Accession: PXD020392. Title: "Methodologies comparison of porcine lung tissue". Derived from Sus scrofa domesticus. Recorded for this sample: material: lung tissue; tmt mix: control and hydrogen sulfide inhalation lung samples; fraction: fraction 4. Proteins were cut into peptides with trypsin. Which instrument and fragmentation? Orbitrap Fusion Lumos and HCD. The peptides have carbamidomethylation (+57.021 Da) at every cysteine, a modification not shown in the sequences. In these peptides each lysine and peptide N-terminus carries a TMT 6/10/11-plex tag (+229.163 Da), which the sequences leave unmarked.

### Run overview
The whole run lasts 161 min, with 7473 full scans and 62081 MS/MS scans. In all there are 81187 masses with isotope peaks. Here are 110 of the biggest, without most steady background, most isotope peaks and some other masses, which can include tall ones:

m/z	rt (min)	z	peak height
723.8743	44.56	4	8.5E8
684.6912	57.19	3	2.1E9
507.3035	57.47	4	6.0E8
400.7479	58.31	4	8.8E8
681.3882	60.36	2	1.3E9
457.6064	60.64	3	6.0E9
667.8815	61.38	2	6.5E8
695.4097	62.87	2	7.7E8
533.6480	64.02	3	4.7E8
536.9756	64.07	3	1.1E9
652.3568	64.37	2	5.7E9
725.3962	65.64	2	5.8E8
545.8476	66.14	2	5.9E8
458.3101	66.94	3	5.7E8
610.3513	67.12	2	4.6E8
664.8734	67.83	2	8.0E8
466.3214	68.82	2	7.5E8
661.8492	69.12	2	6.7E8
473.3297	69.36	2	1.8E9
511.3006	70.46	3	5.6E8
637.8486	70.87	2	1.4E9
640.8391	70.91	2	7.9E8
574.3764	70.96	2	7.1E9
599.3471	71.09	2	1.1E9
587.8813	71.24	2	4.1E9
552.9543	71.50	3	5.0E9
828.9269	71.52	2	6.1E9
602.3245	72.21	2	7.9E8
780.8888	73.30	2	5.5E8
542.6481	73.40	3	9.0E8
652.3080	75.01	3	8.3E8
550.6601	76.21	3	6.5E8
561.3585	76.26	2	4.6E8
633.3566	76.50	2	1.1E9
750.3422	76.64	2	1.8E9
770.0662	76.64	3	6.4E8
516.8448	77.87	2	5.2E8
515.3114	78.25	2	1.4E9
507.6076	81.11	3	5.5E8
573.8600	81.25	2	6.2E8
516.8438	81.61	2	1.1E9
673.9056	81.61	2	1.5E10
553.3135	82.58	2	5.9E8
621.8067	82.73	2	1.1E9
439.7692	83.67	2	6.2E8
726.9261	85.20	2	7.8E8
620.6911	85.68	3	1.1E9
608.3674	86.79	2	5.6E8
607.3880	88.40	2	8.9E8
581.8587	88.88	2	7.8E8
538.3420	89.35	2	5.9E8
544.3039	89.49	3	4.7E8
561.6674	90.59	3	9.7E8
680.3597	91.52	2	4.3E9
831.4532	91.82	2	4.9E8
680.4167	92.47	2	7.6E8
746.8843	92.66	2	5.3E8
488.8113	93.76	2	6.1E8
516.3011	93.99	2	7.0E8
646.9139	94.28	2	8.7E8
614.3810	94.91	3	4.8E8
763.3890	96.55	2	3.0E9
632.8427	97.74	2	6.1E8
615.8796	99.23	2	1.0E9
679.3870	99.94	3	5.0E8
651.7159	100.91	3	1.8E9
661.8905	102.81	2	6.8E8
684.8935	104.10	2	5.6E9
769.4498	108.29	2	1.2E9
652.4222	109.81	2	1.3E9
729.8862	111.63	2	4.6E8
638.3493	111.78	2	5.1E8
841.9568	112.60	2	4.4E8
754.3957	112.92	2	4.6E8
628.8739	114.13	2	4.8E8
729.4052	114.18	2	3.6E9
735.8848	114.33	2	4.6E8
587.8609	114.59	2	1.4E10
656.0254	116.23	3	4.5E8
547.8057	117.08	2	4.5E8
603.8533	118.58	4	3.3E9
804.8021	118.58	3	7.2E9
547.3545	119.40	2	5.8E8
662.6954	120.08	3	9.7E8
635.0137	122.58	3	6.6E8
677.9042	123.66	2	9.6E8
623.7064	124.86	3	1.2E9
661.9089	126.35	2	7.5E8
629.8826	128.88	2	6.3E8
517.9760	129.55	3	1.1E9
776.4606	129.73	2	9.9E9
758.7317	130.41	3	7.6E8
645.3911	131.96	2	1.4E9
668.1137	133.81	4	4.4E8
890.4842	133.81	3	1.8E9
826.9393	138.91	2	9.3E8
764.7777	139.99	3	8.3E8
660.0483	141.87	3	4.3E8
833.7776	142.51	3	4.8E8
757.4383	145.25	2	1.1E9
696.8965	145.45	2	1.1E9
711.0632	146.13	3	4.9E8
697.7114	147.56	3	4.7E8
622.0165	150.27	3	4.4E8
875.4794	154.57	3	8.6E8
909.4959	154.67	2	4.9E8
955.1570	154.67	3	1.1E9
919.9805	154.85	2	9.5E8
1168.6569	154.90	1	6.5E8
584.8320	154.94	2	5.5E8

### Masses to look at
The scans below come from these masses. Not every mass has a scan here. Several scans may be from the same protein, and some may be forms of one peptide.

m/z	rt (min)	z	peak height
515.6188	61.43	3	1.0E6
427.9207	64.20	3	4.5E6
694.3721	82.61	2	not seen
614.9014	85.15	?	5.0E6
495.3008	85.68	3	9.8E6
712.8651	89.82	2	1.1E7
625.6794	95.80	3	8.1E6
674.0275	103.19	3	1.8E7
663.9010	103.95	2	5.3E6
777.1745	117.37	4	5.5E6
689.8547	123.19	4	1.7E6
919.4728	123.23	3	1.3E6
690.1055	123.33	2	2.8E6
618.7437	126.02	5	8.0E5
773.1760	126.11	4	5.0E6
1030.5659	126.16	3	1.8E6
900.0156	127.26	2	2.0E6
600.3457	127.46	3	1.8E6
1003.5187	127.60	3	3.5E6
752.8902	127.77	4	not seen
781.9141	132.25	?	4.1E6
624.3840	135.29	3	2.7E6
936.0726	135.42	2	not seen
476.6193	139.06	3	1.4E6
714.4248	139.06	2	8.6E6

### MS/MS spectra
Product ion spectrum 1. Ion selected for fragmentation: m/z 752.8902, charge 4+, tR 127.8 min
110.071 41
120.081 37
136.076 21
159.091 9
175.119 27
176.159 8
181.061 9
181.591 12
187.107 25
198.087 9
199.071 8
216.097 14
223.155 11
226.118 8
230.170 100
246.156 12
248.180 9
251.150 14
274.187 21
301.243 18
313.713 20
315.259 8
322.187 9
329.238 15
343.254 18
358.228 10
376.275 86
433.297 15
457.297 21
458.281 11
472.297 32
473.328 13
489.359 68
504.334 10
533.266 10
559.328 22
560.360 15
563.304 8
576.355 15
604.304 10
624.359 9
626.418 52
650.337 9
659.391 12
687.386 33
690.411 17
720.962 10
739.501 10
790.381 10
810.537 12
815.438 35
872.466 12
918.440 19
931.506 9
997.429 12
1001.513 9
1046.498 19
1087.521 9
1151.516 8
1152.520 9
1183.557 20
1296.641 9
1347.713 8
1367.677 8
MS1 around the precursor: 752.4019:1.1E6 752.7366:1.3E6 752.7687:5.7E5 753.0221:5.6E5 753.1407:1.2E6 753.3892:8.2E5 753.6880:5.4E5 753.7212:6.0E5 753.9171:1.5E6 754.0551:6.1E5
Annotated peaks: 175.12 = y1 +R | 246.16 = y2 +A | 533.27 = y5 +GTE | 604.30 = y6 +A | 790.38 = y7 +W | 918.44 = y8 +Q | 1046.50 = y9 +Q | 1183.56 = y10 +H | 1296.64 = y11 +L | 1367.68 = y12 +A | 343.25 = b1 +L | 472.30 = b2 +E | 559.33 = b3 +S | 687.39 = b4 +Q | 815.44 = b5 +Q | 872.47 = b6 +G | 315.26 = a1 | 659.39 = a4 | 322.19 = internal ALH | 110.07 = immonium H | 159.09 = immonium W | 230.17 = intact tag
ID: LESQQGQSQEALLALHQQWAGTEAR - 0.99
From: Myosin phosphatase Rho-interacting protein (MPRIP, A0A8D2A1B4)
Looks chimeric with: VSM[Oxidation]SSQNDGFFAIHLK, charge 3, m/z 752.40; its peaks: 376.28 = y1 | 489.36 = y2 | 563.30 = b3 | 626.42 = y3 | 650.34 = b4 | 739.50 = y4 | 810.54 = y5 | 1151.52 = b9

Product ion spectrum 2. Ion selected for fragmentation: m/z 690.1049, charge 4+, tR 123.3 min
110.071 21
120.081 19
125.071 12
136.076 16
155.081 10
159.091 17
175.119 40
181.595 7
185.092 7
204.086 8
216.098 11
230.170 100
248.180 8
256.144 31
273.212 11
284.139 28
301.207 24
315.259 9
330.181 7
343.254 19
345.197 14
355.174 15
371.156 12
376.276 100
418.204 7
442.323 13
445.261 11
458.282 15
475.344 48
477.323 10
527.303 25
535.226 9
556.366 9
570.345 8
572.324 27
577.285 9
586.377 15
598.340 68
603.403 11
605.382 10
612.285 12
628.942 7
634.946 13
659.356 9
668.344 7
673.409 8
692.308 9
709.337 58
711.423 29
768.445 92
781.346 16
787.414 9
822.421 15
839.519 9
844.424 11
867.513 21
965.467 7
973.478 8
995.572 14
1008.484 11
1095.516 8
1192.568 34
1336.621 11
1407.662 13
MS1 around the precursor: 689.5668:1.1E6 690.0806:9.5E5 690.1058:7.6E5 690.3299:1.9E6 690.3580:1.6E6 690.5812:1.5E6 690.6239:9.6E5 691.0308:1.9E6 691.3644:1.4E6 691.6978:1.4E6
Annotated peaks: 175.12 = y1 +R | 418.20 = y3 +QD | 612.29 = y5 +GH | 709.34 = y6 +P | 355.17 = y6^2 | 822.42 = y7 +L | 1008.48 = y9 +GE | 1095.52 = y10 +S | 1192.57 = y11 +P | 1336.62 = y13 +GS | 1407.66 = y14 +A | 301.21 = b1 +A | 527.30 = b3 +PE | 598.34 = b4 +A | 711.42 = b5 +L | 768.45 = b6 +G | 867.51 = b7 +V | 995.57 = b8 +Q | 692.31 = y6-NH3 | 273.21 = a1 | 570.35 = a4 | 839.52 = a7 | 155.08 = internal PG | 185.09 = internal SP | 216.10 = internal AGS | 256.14 = internal PW-CO | 284.14 = internal PW | 371.16 = internal PSGE | 535.23 = internal PGHQD | 110.07 = immonium H | 159.09 = immonium W | 230.17 = intact tag
ID: APEALGVQAPWAGSPSGELPGHQDR as its M+1 isotope - 0.99
From: Myosin phosphatase Rho-interacting protein (MPRIP, A0A8D2A1B4)

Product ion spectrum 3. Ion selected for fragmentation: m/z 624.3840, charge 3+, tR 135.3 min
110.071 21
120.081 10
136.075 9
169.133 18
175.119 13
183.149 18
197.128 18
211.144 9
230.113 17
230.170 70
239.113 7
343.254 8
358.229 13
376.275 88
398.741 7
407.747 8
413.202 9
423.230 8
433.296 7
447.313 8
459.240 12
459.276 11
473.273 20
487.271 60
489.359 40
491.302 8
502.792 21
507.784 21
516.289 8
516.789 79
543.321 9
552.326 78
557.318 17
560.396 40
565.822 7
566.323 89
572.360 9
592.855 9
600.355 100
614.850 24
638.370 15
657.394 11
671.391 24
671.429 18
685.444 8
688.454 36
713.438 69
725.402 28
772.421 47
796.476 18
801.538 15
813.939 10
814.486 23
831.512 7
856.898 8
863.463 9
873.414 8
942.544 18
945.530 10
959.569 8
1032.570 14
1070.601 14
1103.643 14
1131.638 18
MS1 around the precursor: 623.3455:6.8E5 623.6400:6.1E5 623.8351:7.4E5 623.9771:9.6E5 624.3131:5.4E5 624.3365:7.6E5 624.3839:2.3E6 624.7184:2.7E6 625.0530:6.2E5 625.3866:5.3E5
Annotated peaks: 376.28 = y1 +K | 489.36 = y2 +L | 560.40 = y3 +A | 688.45 = y4 +Q | 801.54 = y5 +I | 358.23 = b1 +Q | 487.27 = b2 +E | 600.36 = b3 +L | 713.44 = b4 +I | 814.49 = b5 +T | 942.54 = b6 +Q | 1070.60 = b7 +Q | 671.43 = y4-NH3 | 796.48 = b5-H2O | 459.28 = a2 | 572.36 = a3 | 685.44 = a4 | 230.17 = intact tag
ID: QELITQQIQALK - 0.99
From: Myosin phosphatase Rho-interacting protein (MPRIP, A0A8D2A1B4)

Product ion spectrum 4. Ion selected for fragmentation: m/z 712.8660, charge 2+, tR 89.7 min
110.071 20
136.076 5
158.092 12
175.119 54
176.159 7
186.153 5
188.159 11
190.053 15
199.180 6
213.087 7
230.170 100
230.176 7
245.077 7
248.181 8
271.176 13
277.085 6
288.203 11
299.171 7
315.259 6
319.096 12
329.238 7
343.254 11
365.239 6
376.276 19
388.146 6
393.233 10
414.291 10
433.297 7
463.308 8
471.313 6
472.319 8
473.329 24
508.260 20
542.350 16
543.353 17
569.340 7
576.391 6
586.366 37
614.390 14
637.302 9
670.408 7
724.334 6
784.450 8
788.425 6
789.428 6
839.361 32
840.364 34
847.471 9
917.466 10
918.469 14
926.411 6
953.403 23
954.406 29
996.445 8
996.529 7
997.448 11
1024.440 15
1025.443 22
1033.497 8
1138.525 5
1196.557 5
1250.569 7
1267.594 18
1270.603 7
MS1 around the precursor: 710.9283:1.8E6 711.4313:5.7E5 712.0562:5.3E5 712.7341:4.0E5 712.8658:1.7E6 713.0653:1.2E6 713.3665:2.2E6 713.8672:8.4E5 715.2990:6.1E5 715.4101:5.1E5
Annotated peaks: 175.12 = y1 +R | 288.20 = y2 +I | 472.32 = y4 +AL | 586.37 = y5 +N | 788.43 = y7 +SD | 917.47 = y8 +E | 393.23 = b1 +Y | 508.26 = b2 +D | 637.30 = b3 +E | 724.33 = b4 +S | 839.36 = b5 +D | 953.40 = b6 +N | 1024.44 = b7 +A | 158.09 = y1-NH3 | 271.18 = y2-NH3 | 569.34 = y5-NH3 | 365.24 = a1 | 996.45 = a7 | 299.17 = internal NAL | 388.15 = internal SDNA | 136.08 = immonium Y | 230.17 = intact tag | 840.36 = b5 isotope
ID: YDESDNALIR - 0.99
From: Mitochondrial import inner membrane translocase subunit TIM44 (TIMM44, A0A5G2R894)
Looks chimeric with: LAQQNPDLHNAELSK, charge 3, m/z 712.73; its peaks: 376.28 = y1 | 414.29 = b2 | 463.31 = y2 | 542.35 = b3 | 576.39 = y3 | 670.41 = b4 | 784.45 = b5 | 996.53 = b7

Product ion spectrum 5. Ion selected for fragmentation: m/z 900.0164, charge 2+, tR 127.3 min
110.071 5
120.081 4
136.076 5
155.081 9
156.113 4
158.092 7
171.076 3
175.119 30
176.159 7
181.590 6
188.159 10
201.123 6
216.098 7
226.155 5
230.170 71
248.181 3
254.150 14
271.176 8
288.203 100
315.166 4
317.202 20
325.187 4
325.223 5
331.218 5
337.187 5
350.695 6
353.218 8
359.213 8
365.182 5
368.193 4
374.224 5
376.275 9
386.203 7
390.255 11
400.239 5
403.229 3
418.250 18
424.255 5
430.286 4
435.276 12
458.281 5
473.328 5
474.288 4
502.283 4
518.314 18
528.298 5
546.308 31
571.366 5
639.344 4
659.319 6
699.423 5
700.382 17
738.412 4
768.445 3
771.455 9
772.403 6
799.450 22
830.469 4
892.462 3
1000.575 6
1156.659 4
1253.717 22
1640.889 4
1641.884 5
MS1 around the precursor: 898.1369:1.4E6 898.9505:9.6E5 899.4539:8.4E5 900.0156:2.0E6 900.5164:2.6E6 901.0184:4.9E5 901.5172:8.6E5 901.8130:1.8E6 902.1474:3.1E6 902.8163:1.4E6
Annotated peaks: 175.12 = y1 +R | 288.20 = y2 +L | 403.23 = y3 +D | 830.47 = y7 | 1000.58 = y9 +VA | 1156.66 = y11 +GV | 1253.72 = y12 +P | 317.20 = b1 +S | 418.25 = b2 +T | 546.31 = b3 +Q | 700.38 = b5 +PG | 799.45 = b6 +V | 158.09 = y1-NH3 | 271.18 = y2-NH3 | 386.20 = y3-NH3 | 400.24 = b2-H2O | 528.30 = b3-H2O | 390.26 = a2 | 518.31 = a3 | 771.46 = a6 | 155.08 = internal PG | 216.10 = internal SQ | 254.15 = internal PGV | 315.17 = internal SQV | 353.22 = internal PGVV | 424.26 = internal PGVVA | 230.17 = intact tag
ID: STQPGVVASQVLDLR - 0.99
From: Serine/threonine-protein kinase MRCK beta (CDC42BPB, A0A480JSC9)

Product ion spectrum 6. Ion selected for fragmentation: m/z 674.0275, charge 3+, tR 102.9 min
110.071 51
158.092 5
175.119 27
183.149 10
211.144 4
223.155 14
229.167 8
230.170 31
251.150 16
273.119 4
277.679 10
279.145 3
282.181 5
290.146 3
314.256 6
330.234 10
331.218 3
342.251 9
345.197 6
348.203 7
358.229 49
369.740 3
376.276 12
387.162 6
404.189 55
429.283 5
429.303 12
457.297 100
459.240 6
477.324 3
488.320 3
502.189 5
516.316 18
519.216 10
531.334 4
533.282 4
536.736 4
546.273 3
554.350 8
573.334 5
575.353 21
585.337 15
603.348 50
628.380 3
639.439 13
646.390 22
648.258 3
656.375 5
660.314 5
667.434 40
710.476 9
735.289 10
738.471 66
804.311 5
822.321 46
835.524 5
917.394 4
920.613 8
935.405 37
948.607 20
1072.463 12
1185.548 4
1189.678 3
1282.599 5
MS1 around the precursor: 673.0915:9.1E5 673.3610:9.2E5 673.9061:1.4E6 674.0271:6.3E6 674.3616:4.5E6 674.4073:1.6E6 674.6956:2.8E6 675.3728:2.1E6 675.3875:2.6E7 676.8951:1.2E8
Annotated peaks: 175.12 = y1 +R | 290.15 = y2 +D | 404.19 = y4 +GG | 519.22 = y5 +D | 648.26 = y6 +E | 735.29 = y7 +S | 822.32 = y8 +S | 935.41 = y9 +L | 1072.46 = y10 +H | 536.74 = y10^2 | 1185.55 = y11 +L | 1282.60 = y12 +P | 358.23 = b1 +Q | 457.30 = b2 +V | 554.35 = b3 +P | 667.43 = b4 +I | 738.47 = b5 +A | 835.52 = b6 +P | 948.61 = b7 +L | 158.09 = y1-NH3 | 273.12 = y2-NH3 | 387.16 = y4-NH3 | 502.19 = y5-NH3 | 804.31 = y8-H2O | 917.39 = y9-H2O | 330.23 = a1 | 429.30 = a2 | 639.44 = a4 | 710.48 = a5 | 920.61 = a7 | 183.15 = internal PI-CO | 211.14 = internal PI | 223.16 = internal LH-CO | 251.15 = internal LH | 282.18 = internal PIA | 348.20 = internal PLH | 110.07 = immonium H | 230.17 = intact tag
ID: QVPIAPLHLSSEDGGDR - 0.99
From: Myosin phosphatase Rho-interacting protein (MPRIP, A0A8D2A1B4)

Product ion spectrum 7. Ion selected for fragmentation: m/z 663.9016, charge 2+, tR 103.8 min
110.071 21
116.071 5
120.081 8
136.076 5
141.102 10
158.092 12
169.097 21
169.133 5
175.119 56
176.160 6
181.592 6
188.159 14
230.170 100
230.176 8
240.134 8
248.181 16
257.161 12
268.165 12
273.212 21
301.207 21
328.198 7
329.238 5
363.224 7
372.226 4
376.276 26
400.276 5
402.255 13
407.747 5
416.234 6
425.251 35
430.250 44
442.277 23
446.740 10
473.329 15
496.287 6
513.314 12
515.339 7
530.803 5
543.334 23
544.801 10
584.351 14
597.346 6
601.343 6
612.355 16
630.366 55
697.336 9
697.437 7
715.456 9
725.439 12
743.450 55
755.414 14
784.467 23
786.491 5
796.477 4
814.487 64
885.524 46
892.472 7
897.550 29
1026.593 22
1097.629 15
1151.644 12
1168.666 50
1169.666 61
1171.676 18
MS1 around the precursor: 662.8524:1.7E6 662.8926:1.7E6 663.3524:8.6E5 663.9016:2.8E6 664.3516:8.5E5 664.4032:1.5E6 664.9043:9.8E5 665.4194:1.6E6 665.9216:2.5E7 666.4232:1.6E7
Annotated peaks: 175.12 = y1 +R | 442.28 = y4 +PAV | 513.31 = y5 +A | 257.16 = y5^2 | 584.35 = y6 +A | 697.44 = y7 +L | 784.47 = y8 +S | 897.55 = y9 +L | 1026.59 = y10 +E | 301.21 = b1 +A | 430.25 = b2 +E | 543.33 = b3 +L | 630.37 = b4 +S | 743.45 = b5 +L | 814.49 = b6 +A | 885.52 = b7 +A | 158.09 = y1-NH3 | 328.20 = y3-NH3 | 425.25 = y4-NH3 | 496.29 = y5-NH3 | 612.36 = b4-H2O | 725.44 = b5-H2O | 796.48 = b6-H2O | 273.21 = a1 | 402.26 = a2 | 515.34 = a3 | 715.46 = a5 | 786.49 = a6 | 141.10 = internal AP-CO | 169.10 = internal AP | 240.13 = internal AAP | 268.17 = internal PAV | 230.17 = intact tag
ID: AELSLAAPAVR - 0.99
From: Myosin phosphatase Rho-interacting protein (MPRIP, A0A8D2A1B4)

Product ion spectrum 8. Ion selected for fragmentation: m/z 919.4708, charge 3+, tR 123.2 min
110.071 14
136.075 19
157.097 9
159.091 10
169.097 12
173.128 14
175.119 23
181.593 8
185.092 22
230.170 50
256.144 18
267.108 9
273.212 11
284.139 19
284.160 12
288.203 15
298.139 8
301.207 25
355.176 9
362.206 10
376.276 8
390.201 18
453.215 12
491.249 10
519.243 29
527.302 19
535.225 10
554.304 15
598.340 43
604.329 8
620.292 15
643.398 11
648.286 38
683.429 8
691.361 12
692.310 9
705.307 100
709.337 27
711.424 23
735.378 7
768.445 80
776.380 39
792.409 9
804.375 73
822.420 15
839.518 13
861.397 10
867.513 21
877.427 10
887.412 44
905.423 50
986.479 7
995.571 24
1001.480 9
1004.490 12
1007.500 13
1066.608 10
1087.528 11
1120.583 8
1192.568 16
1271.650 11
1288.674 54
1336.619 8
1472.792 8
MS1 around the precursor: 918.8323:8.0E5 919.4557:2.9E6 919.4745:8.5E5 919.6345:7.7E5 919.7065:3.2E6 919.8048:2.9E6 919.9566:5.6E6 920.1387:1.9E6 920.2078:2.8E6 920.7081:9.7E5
Annotated peaks: 175.12 = y1 +R | 709.34 = y6 | 355.18 = y6^2 | 822.42 = y7 +L | 1192.57 = y11 | 1336.62 = y13 +GS | 301.21 = b1 +A | 527.30 = b3 +PE | 598.34 = b4 +A | 711.42 = b5 +L | 768.45 = b6 +G | 867.51 = b7 +V | 995.57 = b8 +Q | 1066.61 = b9 +A | 692.31 = y6-NH3 | 273.21 = a1 | 683.43 = a5 | 839.52 = a7 | 298.14 = internal PEA | 535.23 = internal PGHQD | 110.07 = immonium H | 159.09 = immonium W | 230.17 = intact tag
ID: APEALGVQAPWAGSPSGELPGHQDR - 0.99
From: Myosin phosphatase Rho-interacting protein (MPRIP, A0A8D2A1B4)
Looks chimeric with: CEEGVTVTTPSM[Oxidation]SGTGSYLALPALTNTHHELR, charge 4, m/z 919.46; its peaks: 288.20 = y2 | 519.24 = b2 | 554.30 = y4 | 648.29 = b3 | 691.36 = y5 | 705.31 = b4 | 792.41 = y6 | 804.38 = b5 | 905.42 = b6 | 1004.49 = b7 | 1007.50 = y8 | 1120.58 = y9 | 1288.67 = y11 | 1472.79 = y13

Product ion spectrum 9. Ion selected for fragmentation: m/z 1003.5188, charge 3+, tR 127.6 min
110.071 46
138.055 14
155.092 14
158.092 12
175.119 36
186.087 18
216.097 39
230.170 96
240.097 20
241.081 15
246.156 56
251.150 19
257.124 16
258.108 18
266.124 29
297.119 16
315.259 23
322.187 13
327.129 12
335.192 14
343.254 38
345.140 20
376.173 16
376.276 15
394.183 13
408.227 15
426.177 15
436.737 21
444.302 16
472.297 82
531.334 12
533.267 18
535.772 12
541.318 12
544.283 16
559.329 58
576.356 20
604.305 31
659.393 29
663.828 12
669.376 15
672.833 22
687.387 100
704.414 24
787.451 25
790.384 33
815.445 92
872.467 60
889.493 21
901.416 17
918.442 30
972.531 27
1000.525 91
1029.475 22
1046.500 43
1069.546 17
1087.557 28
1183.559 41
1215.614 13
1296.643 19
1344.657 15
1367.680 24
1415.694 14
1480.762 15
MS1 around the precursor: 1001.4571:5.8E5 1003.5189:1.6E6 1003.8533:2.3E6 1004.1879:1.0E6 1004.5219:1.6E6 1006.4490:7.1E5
The same neutral mass as scan 1, in a different charge state and at about the same time. Recurring here: that scan's y5, y6, y7, y8, y9, y10, y11 and y12.
Annotated peaks: 175.12 = y1 +R | 246.16 = y2 +A | 533.27 = y5 +GTE | 604.31 = y6 +A | 790.38 = y7 +W | 918.44 = y8 +Q | 1046.50 = y9 +Q | 1183.56 = y10 +H | 1296.64 = y11 +L | 1367.68 = y12 +A | 1480.76 = y13 +L | 343.25 = b1 +L | 472.30 = b2 +E | 559.33 = b3 +S | 687.39 = b4 +Q | 815.45 = b5 +Q | 872.47 = b6 +G | 1000.53 = b7 +Q | 1087.56 = b8 +S | 1215.61 = b9 +Q | 1344.66 = b10 +E | 1415.69 = b11 +A | 158.09 = y1-NH3 | 901.42 = y8-NH3 | 1029.48 = y9-NH3 | 541.32 = b3-H2O | 669.38 = b4-H2O | 1069.55 = b8-H2O | 315.26 = a1 | 444.30 = a2 | 531.33 = a3 | 659.39 = a4 | 787.45 = a5 | 972.53 = a7 | 186.09 = internal QG | 216.10 = internal SQ | 240.10 = internal QE-H2O | 251.15 = internal LH | 257.12 = internal QQ | 258.11 = internal QE | 266.12 = internal HQ | 322.19 = internal ALH | 327.13 = internal ESQ-H2O | 345.14 = internal ESQ | 394.18 = internal HQQ | 110.07 = immonium H | 230.17 = intact tag
ID: LESQQGQSQEALLALHQQWAGTEAR - 0.99
From: Myosin phosphatase Rho-interacting protein (MPRIP, A0A8D2A1B4)

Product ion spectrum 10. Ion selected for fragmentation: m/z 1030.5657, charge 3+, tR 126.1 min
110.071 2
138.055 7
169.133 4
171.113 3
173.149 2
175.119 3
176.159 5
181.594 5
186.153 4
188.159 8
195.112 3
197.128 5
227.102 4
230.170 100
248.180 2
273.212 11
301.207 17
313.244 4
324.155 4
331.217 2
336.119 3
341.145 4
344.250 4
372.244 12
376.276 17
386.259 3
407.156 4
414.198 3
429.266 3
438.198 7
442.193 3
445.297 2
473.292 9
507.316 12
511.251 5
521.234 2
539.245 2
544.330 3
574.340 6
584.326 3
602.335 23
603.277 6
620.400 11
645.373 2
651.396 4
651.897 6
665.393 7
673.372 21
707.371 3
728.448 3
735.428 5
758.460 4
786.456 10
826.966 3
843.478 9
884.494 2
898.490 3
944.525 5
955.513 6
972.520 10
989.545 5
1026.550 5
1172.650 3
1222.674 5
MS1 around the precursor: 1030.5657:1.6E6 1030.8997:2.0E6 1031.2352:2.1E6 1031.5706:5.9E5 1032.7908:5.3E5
Annotated peaks: 376.28 = y1 +K | 507.32 = y2 +M | 620.40 = y3 +I | 735.43 = y4 +D | 898.49 = y5 +Y | 955.51 = y6 +G | 1026.55 = y7 +A | 1222.67 = y9 +PV | 301.21 = b1 +A | 372.24 = b2 +A | 473.29 = b3 +T | 602.34 = b4 +E | 673.37 = b5 +A | 786.46 = b6 +L | 843.48 = b7 +G | 972.52 = b8 +E | 665.39 = b9^2 +K | 826.97 = b12^2 +PPE | 584.33 = b4-H2O | 273.21 = a1 | 344.25 = a2 | 445.30 = a3 | 574.34 = a4 | 645.37 = a5 | 758.46 = a6 | 944.53 = a8 | 169.13 = internal PV-CO | 171.11 = internal LG | 195.11 = internal PP | 197.13 = internal PV | 227.10 = internal PE | 324.16 = internal PPE | 336.12 = internal GYD | 341.15 = internal PEN | 407.16 = internal AGYD | 438.20 = internal PPEN | 442.19 = internal PENT | 539.25 = internal PPENT | 544.33 = internal GEK | 603.28 = internal PVAGYD | 230.17 = intact tag
ID: AATEALGEKPPENTPVAGYDIMK - 0.99
From: Myosin phosphatase Rho-interacting protein (MPRIP, A0A8D2A1B4)

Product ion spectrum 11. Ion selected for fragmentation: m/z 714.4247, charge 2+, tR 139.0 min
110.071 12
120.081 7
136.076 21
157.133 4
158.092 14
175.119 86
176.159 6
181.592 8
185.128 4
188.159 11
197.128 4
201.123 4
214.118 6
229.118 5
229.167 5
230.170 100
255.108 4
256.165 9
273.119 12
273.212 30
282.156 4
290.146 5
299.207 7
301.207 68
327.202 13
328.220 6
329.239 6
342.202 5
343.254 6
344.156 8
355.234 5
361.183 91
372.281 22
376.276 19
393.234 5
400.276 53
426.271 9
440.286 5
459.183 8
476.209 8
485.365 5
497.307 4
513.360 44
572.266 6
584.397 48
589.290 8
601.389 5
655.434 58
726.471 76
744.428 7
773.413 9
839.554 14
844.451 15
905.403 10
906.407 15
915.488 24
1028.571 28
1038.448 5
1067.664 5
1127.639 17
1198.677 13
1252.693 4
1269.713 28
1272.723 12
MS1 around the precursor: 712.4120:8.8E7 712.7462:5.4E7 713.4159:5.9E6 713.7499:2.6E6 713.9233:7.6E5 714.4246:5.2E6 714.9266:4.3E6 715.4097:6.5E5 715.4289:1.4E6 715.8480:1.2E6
Annotated peaks: 175.12 = y1 +R | 290.15 = y2 +D | 361.18 = y3 +A | 476.21 = y4 +D | 589.29 = y5 +L | 773.41 = y7 +AI | 844.45 = y8 +A | 915.49 = y9 +A | 1028.57 = y10 +L | 1127.64 = y11 +V | 301.21 = b1 +A | 400.28 = b2 +V | 513.36 = b3 +L | 584.40 = b4 +A | 655.43 = b5 +A | 726.47 = b6 +A | 839.55 = b7 +I | 1067.66 = b9 +LD | 158.09 = y1-NH3 | 273.12 = y2-NH3 | 344.16 = y3-NH3 | 459.18 = y4-NH3 | 572.27 = y5-NH3 | 273.21 = a1 | 372.28 = a2 | 485.37 = a3 | 157.13 = internal LA-CO | 185.13 = internal LA | 201.12 = internal LD-CO | 214.12 = internal AAA | 229.12 = internal LD | 256.17 = internal LAA | 327.20 = internal LAAA | 342.20 = internal ILD | 355.23 = internal VLAA | 230.17 = intact tag
ID: AVLAAAILDADR - 0.99
From: Serine/threonine-protein kinase MRCK beta (CDC42BPB, A0A480JSC9)

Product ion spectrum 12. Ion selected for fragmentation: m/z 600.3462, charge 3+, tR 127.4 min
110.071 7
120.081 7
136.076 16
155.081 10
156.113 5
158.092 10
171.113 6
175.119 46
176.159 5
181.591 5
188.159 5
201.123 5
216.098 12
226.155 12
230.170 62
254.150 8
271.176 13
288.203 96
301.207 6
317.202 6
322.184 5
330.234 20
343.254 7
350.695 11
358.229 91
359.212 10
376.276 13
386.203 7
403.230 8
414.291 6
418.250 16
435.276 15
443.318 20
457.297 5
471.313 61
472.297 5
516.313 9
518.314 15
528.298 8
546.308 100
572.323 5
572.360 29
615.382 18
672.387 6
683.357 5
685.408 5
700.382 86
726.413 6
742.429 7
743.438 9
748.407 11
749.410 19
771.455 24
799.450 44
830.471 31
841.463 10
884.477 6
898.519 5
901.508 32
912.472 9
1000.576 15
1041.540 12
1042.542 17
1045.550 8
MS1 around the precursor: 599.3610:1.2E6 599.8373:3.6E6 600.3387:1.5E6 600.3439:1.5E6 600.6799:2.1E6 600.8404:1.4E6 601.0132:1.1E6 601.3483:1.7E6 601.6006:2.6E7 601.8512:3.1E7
Same neutral mass as scan 5, in a different charge state and at about the same time. Recurring here: that scan's b3, b5, b6, y1, y2, y3, y7 and y9.
Annotated peaks: 175.12 = y1 +R | 288.20 = y2 +L | 403.23 = y3 +D | 516.31 = y4 +L | 615.38 = y5 +V | 743.44 = y6 +Q | 830.47 = y7 +S | 901.51 = y8 +A | 1000.58 = y9 +V | 317.20 = b1 +S | 418.25 = b2 +T | 546.31 = b3 +Q | 700.38 = b5 +PG | 799.45 = b6 +V | 898.52 = b7 +V | 158.09 = y1-NH3 | 271.18 = y2-NH3 | 386.20 = y3-NH3 | 726.41 = y6-NH3 | 884.48 = y8-NH3 | 528.30 = b3-H2O | 683.36 = b5-NH3 | 518.31 = a3 | 672.39 = a5 | 771.46 = a6 | 155.08 = internal PG | 171.11 = internal VA | 216.10 = internal SQ | 254.15 = internal PGV | 230.17 = intact tag
ID: STQPGVVASQVLDLR - 0.99
From: Serine/threonine-protein kinase MRCK beta (CDC42BPB, A0A480JSC9)

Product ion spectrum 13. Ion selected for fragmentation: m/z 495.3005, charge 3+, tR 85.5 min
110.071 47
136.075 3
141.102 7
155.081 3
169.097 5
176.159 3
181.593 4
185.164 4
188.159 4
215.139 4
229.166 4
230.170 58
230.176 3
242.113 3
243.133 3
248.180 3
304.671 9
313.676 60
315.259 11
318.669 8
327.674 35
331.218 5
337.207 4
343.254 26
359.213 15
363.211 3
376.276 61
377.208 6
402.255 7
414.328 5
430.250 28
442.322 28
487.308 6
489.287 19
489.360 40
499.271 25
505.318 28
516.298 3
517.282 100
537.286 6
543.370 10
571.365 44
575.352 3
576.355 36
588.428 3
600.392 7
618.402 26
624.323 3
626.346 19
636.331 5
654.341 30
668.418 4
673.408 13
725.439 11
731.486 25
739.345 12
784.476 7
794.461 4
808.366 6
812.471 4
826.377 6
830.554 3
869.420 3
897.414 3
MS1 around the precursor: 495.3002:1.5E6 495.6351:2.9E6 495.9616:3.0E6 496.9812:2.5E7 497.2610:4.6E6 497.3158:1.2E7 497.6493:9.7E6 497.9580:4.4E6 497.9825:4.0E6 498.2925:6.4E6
Annotated peaks: 376.28 = y1 +K | 489.36 = y2 +L | 618.40 = y3 +E | 731.49 = y4 +L | 830.55 = y5 +V | 359.21 = b1 +E | 430.25 = b2 +A | 517.28 = b3 +S | 654.34 = b4 +H | 327.67 = b4^2 | 377.21 = b5^2 +V | 600.39 = y3-H2O | 499.27 = b3-H2O | 636.33 = b4-H2O | 318.67 = b4-H2O^2 | 331.22 = a1 | 402.26 = a2 | 489.29 = a3 | 626.35 = a4 | 215.14 = internal LE-CO | 243.13 = internal LE | 110.07 = immonium H | 230.17 = intact tag
ID: EASHVLELK - 0.99
From: Serine/threonine-protein kinase MRCK beta (CDC42BPB, A0A480JSC9)
Looks chimeric with: LVEPGSPAEK, charge 3, m/z 495.63; its peaks: 442.32 = b2 | 505.32 = y2 | 571.37 = b3 | 576.36 = y3 | 668.42 = b4 | 673.41 = y4 | 725.44 = b5 | 812.47 = b6

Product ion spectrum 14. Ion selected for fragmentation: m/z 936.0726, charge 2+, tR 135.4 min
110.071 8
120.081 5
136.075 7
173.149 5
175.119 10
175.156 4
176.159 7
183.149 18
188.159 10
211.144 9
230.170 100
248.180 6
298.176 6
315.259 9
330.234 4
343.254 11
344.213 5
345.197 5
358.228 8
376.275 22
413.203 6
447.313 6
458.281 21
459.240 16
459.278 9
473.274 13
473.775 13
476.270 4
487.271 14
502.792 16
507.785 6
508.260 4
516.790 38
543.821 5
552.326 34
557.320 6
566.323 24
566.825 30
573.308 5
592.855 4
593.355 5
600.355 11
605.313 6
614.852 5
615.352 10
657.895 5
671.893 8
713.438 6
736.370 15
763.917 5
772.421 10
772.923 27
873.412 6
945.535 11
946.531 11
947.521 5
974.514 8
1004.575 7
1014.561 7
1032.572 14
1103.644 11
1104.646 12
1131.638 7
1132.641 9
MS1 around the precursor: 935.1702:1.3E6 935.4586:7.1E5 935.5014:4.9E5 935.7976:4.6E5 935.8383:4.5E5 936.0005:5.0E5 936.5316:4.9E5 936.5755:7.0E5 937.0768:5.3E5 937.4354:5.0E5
Annotated peaks: 175.12 = y1 +R | 358.23 = b1 +Q | 487.27 = b2 +E | 600.36 = b3 +L | 713.44 = b4 +L | 330.23 = a1 | 459.28 = a2 | 230.17 = intact tag
ID: QELLAKVEEVVR - 0.50; else QELITQQIQALK - 0.15

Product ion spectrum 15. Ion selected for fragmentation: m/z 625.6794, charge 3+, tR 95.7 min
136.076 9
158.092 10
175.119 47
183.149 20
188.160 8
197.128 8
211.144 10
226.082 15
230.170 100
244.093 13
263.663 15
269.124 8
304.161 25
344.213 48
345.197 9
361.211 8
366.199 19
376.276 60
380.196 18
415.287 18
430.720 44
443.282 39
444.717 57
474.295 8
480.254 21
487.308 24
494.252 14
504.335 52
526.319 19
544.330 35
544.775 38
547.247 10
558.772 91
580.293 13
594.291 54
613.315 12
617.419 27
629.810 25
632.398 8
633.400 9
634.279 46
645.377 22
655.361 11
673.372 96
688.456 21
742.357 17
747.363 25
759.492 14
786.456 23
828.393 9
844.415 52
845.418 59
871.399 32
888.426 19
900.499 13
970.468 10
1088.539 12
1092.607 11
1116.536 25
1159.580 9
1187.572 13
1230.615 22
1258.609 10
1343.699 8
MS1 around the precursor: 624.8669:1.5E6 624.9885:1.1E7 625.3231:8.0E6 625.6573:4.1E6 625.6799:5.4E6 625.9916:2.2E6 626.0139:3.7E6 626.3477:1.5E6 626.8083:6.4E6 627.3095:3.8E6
Annotated peaks: 376.28 = y1 +K | 504.34 = y2 +Q | 617.42 = y3 +L | 688.46 = y4 +A | 759.49 = y5 +A | 345.20 = b1 +D | 380.20 = b4^2 +REE | 888.43 = b5 +E | 444.72 = b5^2 | 494.25 = b6^2 +V | 1116.54 = b7 +E | 558.77 = b7^2 | 1187.57 = b8 +A | 594.29 = b8^2 | 1258.61 = b9 +A | 629.81 = b9^2 | 487.31 = y2-NH3 | 613.32 = b3-NH3 | 742.36 = b4-NH3 | 871.40 = b5-NH3 | 970.47 = b6-NH3 | 1088.54 = a7 | 1159.58 = a8 | 1230.62 = a9 | 230.17 = intact tag
ID: DREEEVEAALQK - 0.99
From: Serine/threonine-protein kinase MRCK beta (CDC42BPB, A0A480JSC9)
Looks chimeric with: NVTELNEPLSNEER, charge 3, m/z 624.99; its peaks: 175.12 = y1 | 304.16 = y2 | 443.28 = b2 | 544.33 = b3 | 547.25 = y4 | 634.28 = y5 | 673.37 = b4 | 747.36 = y6 | 786.46 = b5 | 844.42 = y7 | 900.50 = b6

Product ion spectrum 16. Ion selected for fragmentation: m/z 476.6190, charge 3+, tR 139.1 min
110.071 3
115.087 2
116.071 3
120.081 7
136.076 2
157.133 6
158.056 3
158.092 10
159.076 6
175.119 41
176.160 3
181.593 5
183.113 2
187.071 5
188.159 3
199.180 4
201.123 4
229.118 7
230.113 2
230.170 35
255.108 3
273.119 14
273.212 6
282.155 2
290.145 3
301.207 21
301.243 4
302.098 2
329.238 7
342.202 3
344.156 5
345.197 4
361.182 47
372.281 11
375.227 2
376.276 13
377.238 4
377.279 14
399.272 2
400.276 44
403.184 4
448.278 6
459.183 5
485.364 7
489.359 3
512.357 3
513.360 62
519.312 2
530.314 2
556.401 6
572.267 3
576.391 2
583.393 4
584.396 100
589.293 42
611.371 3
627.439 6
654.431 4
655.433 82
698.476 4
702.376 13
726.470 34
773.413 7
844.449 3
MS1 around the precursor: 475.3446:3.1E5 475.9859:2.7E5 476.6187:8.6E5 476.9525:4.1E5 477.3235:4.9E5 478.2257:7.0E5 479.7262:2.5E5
Same neutral mass as scan 11, in a different charge state and at about the same time. Shared peaks include that scan's b5, b6, y1, y2, y3, y5, y7 and y8.
Annotated peaks: 175.12 = y1 +R | 290.15 = y2 +D | 361.18 = y3 +A | 589.29 = y5 +LD | 702.38 = y6 +I | 773.41 = y7 +A | 844.45 = y8 +A | 301.21 = b1 +A | 400.28 = b2 +V | 513.36 = b3 +L | 584.40 = b4 +A | 655.43 = b5 +A | 726.47 = b6 +A | 158.09 = y1-NH3 | 273.12 = y2-NH3 | 344.16 = y3-NH3 | 459.18 = y4-NH3 | 572.27 = y5-NH3 | 273.21 = a1 | 372.28 = a2 | 485.36 = a3 | 556.40 = a4 | 627.44 = a5 | 698.48 = a6 | 159.08 = internal DA-CO | 187.07 = internal DA | 201.12 = internal LD-CO | 229.12 = internal LD | 302.10 = internal DAD | 342.20 = internal ILD | 230.17 = intact tag
ID: AVLAAAILDADR - 0.99
From: Serine/threonine-protein kinase MRCK beta (CDC42BPB, A0A480JSC9)

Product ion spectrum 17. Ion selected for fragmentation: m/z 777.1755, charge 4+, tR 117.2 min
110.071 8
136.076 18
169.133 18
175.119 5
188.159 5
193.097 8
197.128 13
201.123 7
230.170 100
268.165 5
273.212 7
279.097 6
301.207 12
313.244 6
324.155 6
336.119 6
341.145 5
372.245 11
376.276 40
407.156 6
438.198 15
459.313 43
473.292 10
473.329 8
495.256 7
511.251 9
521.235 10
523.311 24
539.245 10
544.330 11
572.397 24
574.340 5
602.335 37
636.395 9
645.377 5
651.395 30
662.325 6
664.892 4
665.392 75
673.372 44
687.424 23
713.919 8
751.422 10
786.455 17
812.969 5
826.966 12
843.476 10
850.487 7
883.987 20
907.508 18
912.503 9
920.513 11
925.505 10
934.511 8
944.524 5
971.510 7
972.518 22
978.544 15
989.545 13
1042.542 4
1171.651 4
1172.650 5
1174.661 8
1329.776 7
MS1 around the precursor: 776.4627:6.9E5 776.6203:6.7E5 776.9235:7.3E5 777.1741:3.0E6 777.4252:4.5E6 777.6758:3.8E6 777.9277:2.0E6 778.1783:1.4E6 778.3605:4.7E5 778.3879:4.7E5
Compared with scan 10, this peptide measures about 16.00 Da heavier. Shared peaks include that scan's b4, b5, b6, b7, b8, b9^2, b12^2 and y1. Shifted by that mass: that scan's y2 to 523.31, y3 to 636.40, y4 to 751.42, y6 to 971.51, y7 to 1042.54.
Annotated peaks: 376.28 = y1 +K | 523.31 = y2 +M[Oxidation] | 636.40 = y3 +I | 751.42 = y4 +D | 971.51 = y6 +GY | 1042.54 = y7 +A | 301.21 = b1 +A | 372.25 = b2 +A | 473.29 = b3 +T | 602.34 = b4 +E | 673.37 = b5 +A | 786.46 = b6 +L | 843.48 = b7 +G | 972.52 = b8 +E | 1329.78 = b9 +K | 665.39 = b9^2 | 713.92 = b10^2 +P | 826.97 = b12^2 +PE | 883.99 = b13^2 +N | 934.51 = b14^2 +T | 459.31 = y2-CH4SO | 572.40 = y3-CH4SO | 687.42 = y4-CH4SO | 850.49 = y5-CH4SO | 907.51 = y6-CH4SO | 978.54 = y7-CH4SO | 1174.66 = y9-CH4SO | 925.51 = b14-H2O^2 | 273.21 = a1 | 574.34 = a4 | 645.38 = a5 | 944.52 = a8 | 169.13 = internal PV-CO | 197.13 = internal PV | 268.17 = internal PVA | 279.10 = internal YD | 324.16 = internal PPE | 336.12 = internal GYD | 341.15 = internal PEN | 407.16 = internal AGYD | 438.20 = internal PPEN | 539.25 = internal PPENT | 544.33 = internal GEK | 136.08 = immonium Y | 230.17 = intact tag
ID: AATEALGEKPPENTPVAGYDIM[Oxidation]K - 0.99
From: Myosin phosphatase Rho-interacting protein (MPRIP, A0A8D2A1B4)

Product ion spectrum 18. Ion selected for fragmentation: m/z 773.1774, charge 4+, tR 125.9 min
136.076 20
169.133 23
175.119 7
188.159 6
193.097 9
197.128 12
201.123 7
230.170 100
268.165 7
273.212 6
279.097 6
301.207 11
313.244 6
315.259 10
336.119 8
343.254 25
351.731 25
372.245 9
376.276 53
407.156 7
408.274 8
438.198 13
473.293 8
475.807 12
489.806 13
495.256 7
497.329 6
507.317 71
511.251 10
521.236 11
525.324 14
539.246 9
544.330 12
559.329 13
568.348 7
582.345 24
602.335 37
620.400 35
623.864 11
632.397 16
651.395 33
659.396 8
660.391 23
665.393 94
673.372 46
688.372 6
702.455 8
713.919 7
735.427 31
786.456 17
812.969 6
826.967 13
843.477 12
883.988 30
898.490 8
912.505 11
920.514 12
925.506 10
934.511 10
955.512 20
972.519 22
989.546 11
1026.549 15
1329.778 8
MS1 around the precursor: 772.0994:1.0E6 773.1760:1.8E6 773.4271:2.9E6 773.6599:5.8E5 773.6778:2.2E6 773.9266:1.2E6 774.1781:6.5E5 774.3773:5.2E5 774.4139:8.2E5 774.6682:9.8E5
Same neutral mass as scan 10, in a different charge state and at about the same time. The peaks in common include scan 10's b12^2, y1, y2, y3, y4, y5, y6 and y7.
Annotated peaks: 376.28 = y1 +K | 507.32 = y2 +M | 620.40 = y3 +I | 735.43 = y4 +D | 898.49 = y5 +Y | 955.51 = y6 +G | 1026.55 = y7 +A | 301.21 = b1 +A | 372.25 = b2 +A | 473.29 = b3 +T | 602.34 = b4 +E | 673.37 = b5 +A | 786.46 = b6 +L | 843.48 = b7 +G | 972.52 = b8 +E | 1329.78 = b9 +K | 665.39 = b9^2 | 713.92 = b10^2 +P | 826.97 = b12^2 +PE | 883.99 = b13^2 +N | 934.51 = b14^2 +T | 925.51 = b14-H2O^2 | 273.21 = a1 | 169.13 = internal PV-CO | 197.13 = internal PV | 268.17 = internal PVA | 279.10 = internal YD | 336.12 = internal GYD | 407.16 = internal AGYD | 438.20 = internal PPEN | 539.25 = internal PPENT | 544.33 = internal GEK | 136.08 = immonium Y | 230.17 = intact tag
ID: AATEALGEKPPENTPVAGYDIMK - 0.99
From: Myosin phosphatase Rho-interacting protein (MPRIP, A0A8D2A1B4)

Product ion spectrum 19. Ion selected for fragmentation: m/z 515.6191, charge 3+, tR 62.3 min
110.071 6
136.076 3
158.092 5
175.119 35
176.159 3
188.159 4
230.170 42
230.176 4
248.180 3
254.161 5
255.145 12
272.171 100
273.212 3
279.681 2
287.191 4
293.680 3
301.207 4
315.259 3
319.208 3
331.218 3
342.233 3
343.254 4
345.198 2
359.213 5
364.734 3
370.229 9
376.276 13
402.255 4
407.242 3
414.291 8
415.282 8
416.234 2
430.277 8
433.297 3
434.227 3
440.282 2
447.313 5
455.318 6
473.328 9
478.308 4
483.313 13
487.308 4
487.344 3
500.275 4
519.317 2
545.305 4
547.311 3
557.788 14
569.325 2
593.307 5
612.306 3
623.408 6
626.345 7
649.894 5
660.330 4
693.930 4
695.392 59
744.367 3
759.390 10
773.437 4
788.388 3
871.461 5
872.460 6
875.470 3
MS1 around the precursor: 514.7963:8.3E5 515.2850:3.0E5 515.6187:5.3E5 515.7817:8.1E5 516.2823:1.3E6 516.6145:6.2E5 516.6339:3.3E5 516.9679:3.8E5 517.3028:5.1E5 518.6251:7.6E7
Annotated peaks: 175.12 = y1 +R | 430.28 = y4 +AAL | 545.31 = y5 +D | 660.33 = y6 +D | 788.39 = y8 +GA | 293.68 = b3^2 +RAE | 407.24 = b6^2 +GLG | 500.28 = b8^2 +AD | 557.79 = b9^2 +D | 593.31 = b10^2 +A | 158.09 = y1-NH3 | 440.28 = b2-NH3 | 569.33 = b3-NH3 | 626.35 = b4-NH3 | 230.17 = intact tag
ID: RAEGLGADDAALR as its M+1 isotope - 0.99
From: Myosin phosphatase Rho-interacting protein (MPRIP, A0A8D2A1B4)

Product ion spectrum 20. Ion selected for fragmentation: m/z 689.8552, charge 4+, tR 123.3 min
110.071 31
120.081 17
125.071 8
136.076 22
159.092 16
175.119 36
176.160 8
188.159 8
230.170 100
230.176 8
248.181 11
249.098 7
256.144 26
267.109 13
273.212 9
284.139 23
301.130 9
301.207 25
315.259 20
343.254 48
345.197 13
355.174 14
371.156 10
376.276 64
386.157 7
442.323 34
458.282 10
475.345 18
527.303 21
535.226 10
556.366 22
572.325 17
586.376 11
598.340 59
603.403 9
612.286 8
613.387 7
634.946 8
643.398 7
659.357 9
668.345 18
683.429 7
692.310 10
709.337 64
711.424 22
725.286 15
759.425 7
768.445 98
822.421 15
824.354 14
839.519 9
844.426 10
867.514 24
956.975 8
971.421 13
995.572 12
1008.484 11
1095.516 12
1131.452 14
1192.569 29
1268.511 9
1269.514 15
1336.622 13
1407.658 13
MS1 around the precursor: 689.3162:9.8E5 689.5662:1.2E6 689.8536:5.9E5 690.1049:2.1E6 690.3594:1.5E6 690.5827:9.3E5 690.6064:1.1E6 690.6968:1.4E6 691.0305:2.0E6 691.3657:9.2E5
The same neutral mass as scan 8, in a different charge state and at about the same time. Shared peaks include that scan's b7, b8, y1, y6, y6^2, y7, y11 and y13.
Annotated peaks: 175.12 = y1 +R | 612.29 = y5 | 709.34 = y6 +P | 355.17 = y6^2 | 822.42 = y7 +L | 1008.48 = y9 +GE | 1095.52 = y10 +S | 1192.57 = y11 +P | 1336.62 = y13 +GS | 1407.66 = y14 +A | 301.21 = b1 +A | 527.30 = b3 +PE | 598.34 = b4 +A | 711.42 = b5 +L | 768.45 = b6 +G | 867.51 = b7 +V | 995.57 = b8 +Q | 692.31 = y6-NH3 | 273.21 = a1 | 683.43 = a5 | 839.52 = a7 | 256.14 = internal PW-CO | 284.14 = internal PW | 371.16 = internal PSGE | 535.23 = internal PGHQD | 110.07 = immonium H | 159.09 = immonium W | 230.17 = intact tag
ID: APEALGVQAPWAGSPSGELPGHQDR - 0.99
From: Myosin phosphatase Rho-interacting protein (MPRIP, A0A8D2A1B4)

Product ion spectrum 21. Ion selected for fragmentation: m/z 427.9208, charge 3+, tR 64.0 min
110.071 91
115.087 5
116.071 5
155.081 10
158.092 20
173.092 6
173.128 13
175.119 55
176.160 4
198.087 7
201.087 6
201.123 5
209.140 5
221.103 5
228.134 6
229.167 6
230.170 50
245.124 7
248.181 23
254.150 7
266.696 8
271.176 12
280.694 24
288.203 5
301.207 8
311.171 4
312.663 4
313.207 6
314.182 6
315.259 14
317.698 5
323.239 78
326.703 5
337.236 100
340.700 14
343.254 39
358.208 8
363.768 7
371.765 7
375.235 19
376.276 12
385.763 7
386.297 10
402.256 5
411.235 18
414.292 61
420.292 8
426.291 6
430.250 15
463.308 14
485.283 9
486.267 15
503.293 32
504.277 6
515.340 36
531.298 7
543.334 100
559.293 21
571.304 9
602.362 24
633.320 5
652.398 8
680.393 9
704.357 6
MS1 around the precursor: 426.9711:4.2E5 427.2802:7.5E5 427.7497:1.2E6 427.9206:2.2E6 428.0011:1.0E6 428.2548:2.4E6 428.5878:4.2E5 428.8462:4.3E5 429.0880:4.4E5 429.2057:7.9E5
Annotated peaks: 175.12 = y1 +R | 288.20 = y2 +L | 375.24 = y3 +S | 503.29 = y4 +Q | 602.36 = y5 +V | 343.25 = b1 +L | 414.29 = b2 +A | 543.33 = b3 +E | 680.39 = b4 +H | 340.70 = b4^2 | 158.09 = y1-NH3 | 271.18 = y2-NH3 | 358.21 = y3-NH3 | 485.28 = y4-H2O | 486.27 = y4-NH3 | 315.26 = a1 | 386.30 = a2 | 515.34 = a3 | 652.40 = a4 | 173.09 = internal AE-CO | 173.13 = internal SL-CO | 201.09 = internal AE | 201.12 = internal SL | 228.13 = internal VQ | 110.07 = immonium H | 230.17 = intact tag
ID: LAEHVQSLR - 0.99
From: Myosin phosphatase Rho-interacting protein (MPRIP, A0A8D2A1B4)

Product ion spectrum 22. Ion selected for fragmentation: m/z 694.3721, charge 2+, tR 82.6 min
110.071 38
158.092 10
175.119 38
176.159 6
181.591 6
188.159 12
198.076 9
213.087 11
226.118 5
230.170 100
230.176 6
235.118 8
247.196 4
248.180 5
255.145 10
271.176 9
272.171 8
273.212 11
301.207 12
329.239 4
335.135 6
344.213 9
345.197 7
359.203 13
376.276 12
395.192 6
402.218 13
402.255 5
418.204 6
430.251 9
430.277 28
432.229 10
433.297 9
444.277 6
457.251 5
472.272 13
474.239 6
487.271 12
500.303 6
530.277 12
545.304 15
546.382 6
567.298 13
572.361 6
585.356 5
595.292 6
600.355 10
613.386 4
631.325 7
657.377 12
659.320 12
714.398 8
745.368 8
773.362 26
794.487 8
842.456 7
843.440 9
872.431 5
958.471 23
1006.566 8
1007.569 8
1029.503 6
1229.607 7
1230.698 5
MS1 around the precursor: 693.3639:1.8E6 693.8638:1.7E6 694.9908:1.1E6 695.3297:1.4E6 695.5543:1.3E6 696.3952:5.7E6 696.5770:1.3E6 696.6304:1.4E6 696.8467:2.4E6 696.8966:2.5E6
Annotated peaks: 175.12 = y1 +R | 430.28 = y4 +AAL | 545.30 = y5 +D | 301.21 = b1 +A | 430.25 = b2 +E | 487.27 = b3 +G | 600.36 = b4 +L | 657.38 = b5 +G | 843.44 = b7 +AD | 958.47 = b8 +D | 1029.50 = b9 +A | 158.09 = y1-NH3 | 271.18 = y2-NH3 | 273.21 = a1 | 402.26 = a2 | 572.36 = a4 | 230.17 = intact tag
ID: AEGLGADDAALR - 0.99
From: Myosin phosphatase Rho-interacting protein (MPRIP, A0A8D2A1B4)

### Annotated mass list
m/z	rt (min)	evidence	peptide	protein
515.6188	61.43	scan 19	RAEGLGADDAALR as its M+1 isotope	MPRIP
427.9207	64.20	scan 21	LAEHVQSLR	MPRIP
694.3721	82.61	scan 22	AEGLGADDAALR	MPRIP
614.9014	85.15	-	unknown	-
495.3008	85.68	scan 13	EASHVLELK	CDC42BPB
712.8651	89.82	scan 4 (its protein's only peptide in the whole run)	YDESDNALIR	TIMM44 (rests on one peptide)
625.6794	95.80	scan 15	DREEEVEAALQK	CDC42BPB
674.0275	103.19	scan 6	QVPIAPLHLSSEDGGDR	MPRIP
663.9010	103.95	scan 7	AELSLAAPAVR	MPRIP
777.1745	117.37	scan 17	AATEALGEKPPENTPVAGYDIM[Oxidation]K	MPRIP
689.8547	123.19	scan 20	APEALGVQAPWAGSPSGELPGHQDR	MPRIP
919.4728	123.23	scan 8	APEALGVQAPWAGSPSGELPGHQDR	MPRIP
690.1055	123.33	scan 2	APEALGVQAPWAGSPSGELPGHQDR as its M+1 isotope	MPRIP
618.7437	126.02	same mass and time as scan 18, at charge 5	AATEALGEKPPENTPVAGYDIMK	MPRIP
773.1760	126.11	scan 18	AATEALGEKPPENTPVAGYDIMK	MPRIP
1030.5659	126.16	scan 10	AATEALGEKPPENTPVAGYDIMK	MPRIP
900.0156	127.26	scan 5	STQPGVVASQVLDLR	CDC42BPB
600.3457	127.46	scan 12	STQPGVVASQVLDLR	CDC42BPB
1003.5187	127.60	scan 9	LESQQGQSQEALLALHQQWAGTEAR	MPRIP
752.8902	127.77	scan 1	LESQQGQSQEALLALHQQWAGTEAR	MPRIP
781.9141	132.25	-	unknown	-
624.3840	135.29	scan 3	QELITQQIQALK	MPRIP
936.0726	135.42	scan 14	QELLAKVEEVVR (uncertain)	-
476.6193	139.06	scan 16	AVLAAAILDADR	CDC42BPB
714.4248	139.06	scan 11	AVLAAAILDADR	CDC42BPB

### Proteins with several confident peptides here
- Scans 1, 2, 3, 6, 7, 8, 9, 10, 17, 18, 19, 20, 21 and 22: 9 peptides of Myosin phosphatase Rho-interacting protein (MPRIP, A0A8D2A1B4). These scans cover residues 700-712, 753-769, 853-864, 1078-1086, 1359-1383, 1623-1633, 1680-1704 and 2288-2310 of its 2358 residues.
- Scans 5, 11, 12, 13, 15 and 16: 4 peptides of Serine/threonine-protein kinase MRCK beta (CDC42BPB, A0A480JSC9). These scans cover residues 600-611, 705-713, 1137-1151 and 1243-1254 of its 1712 residues.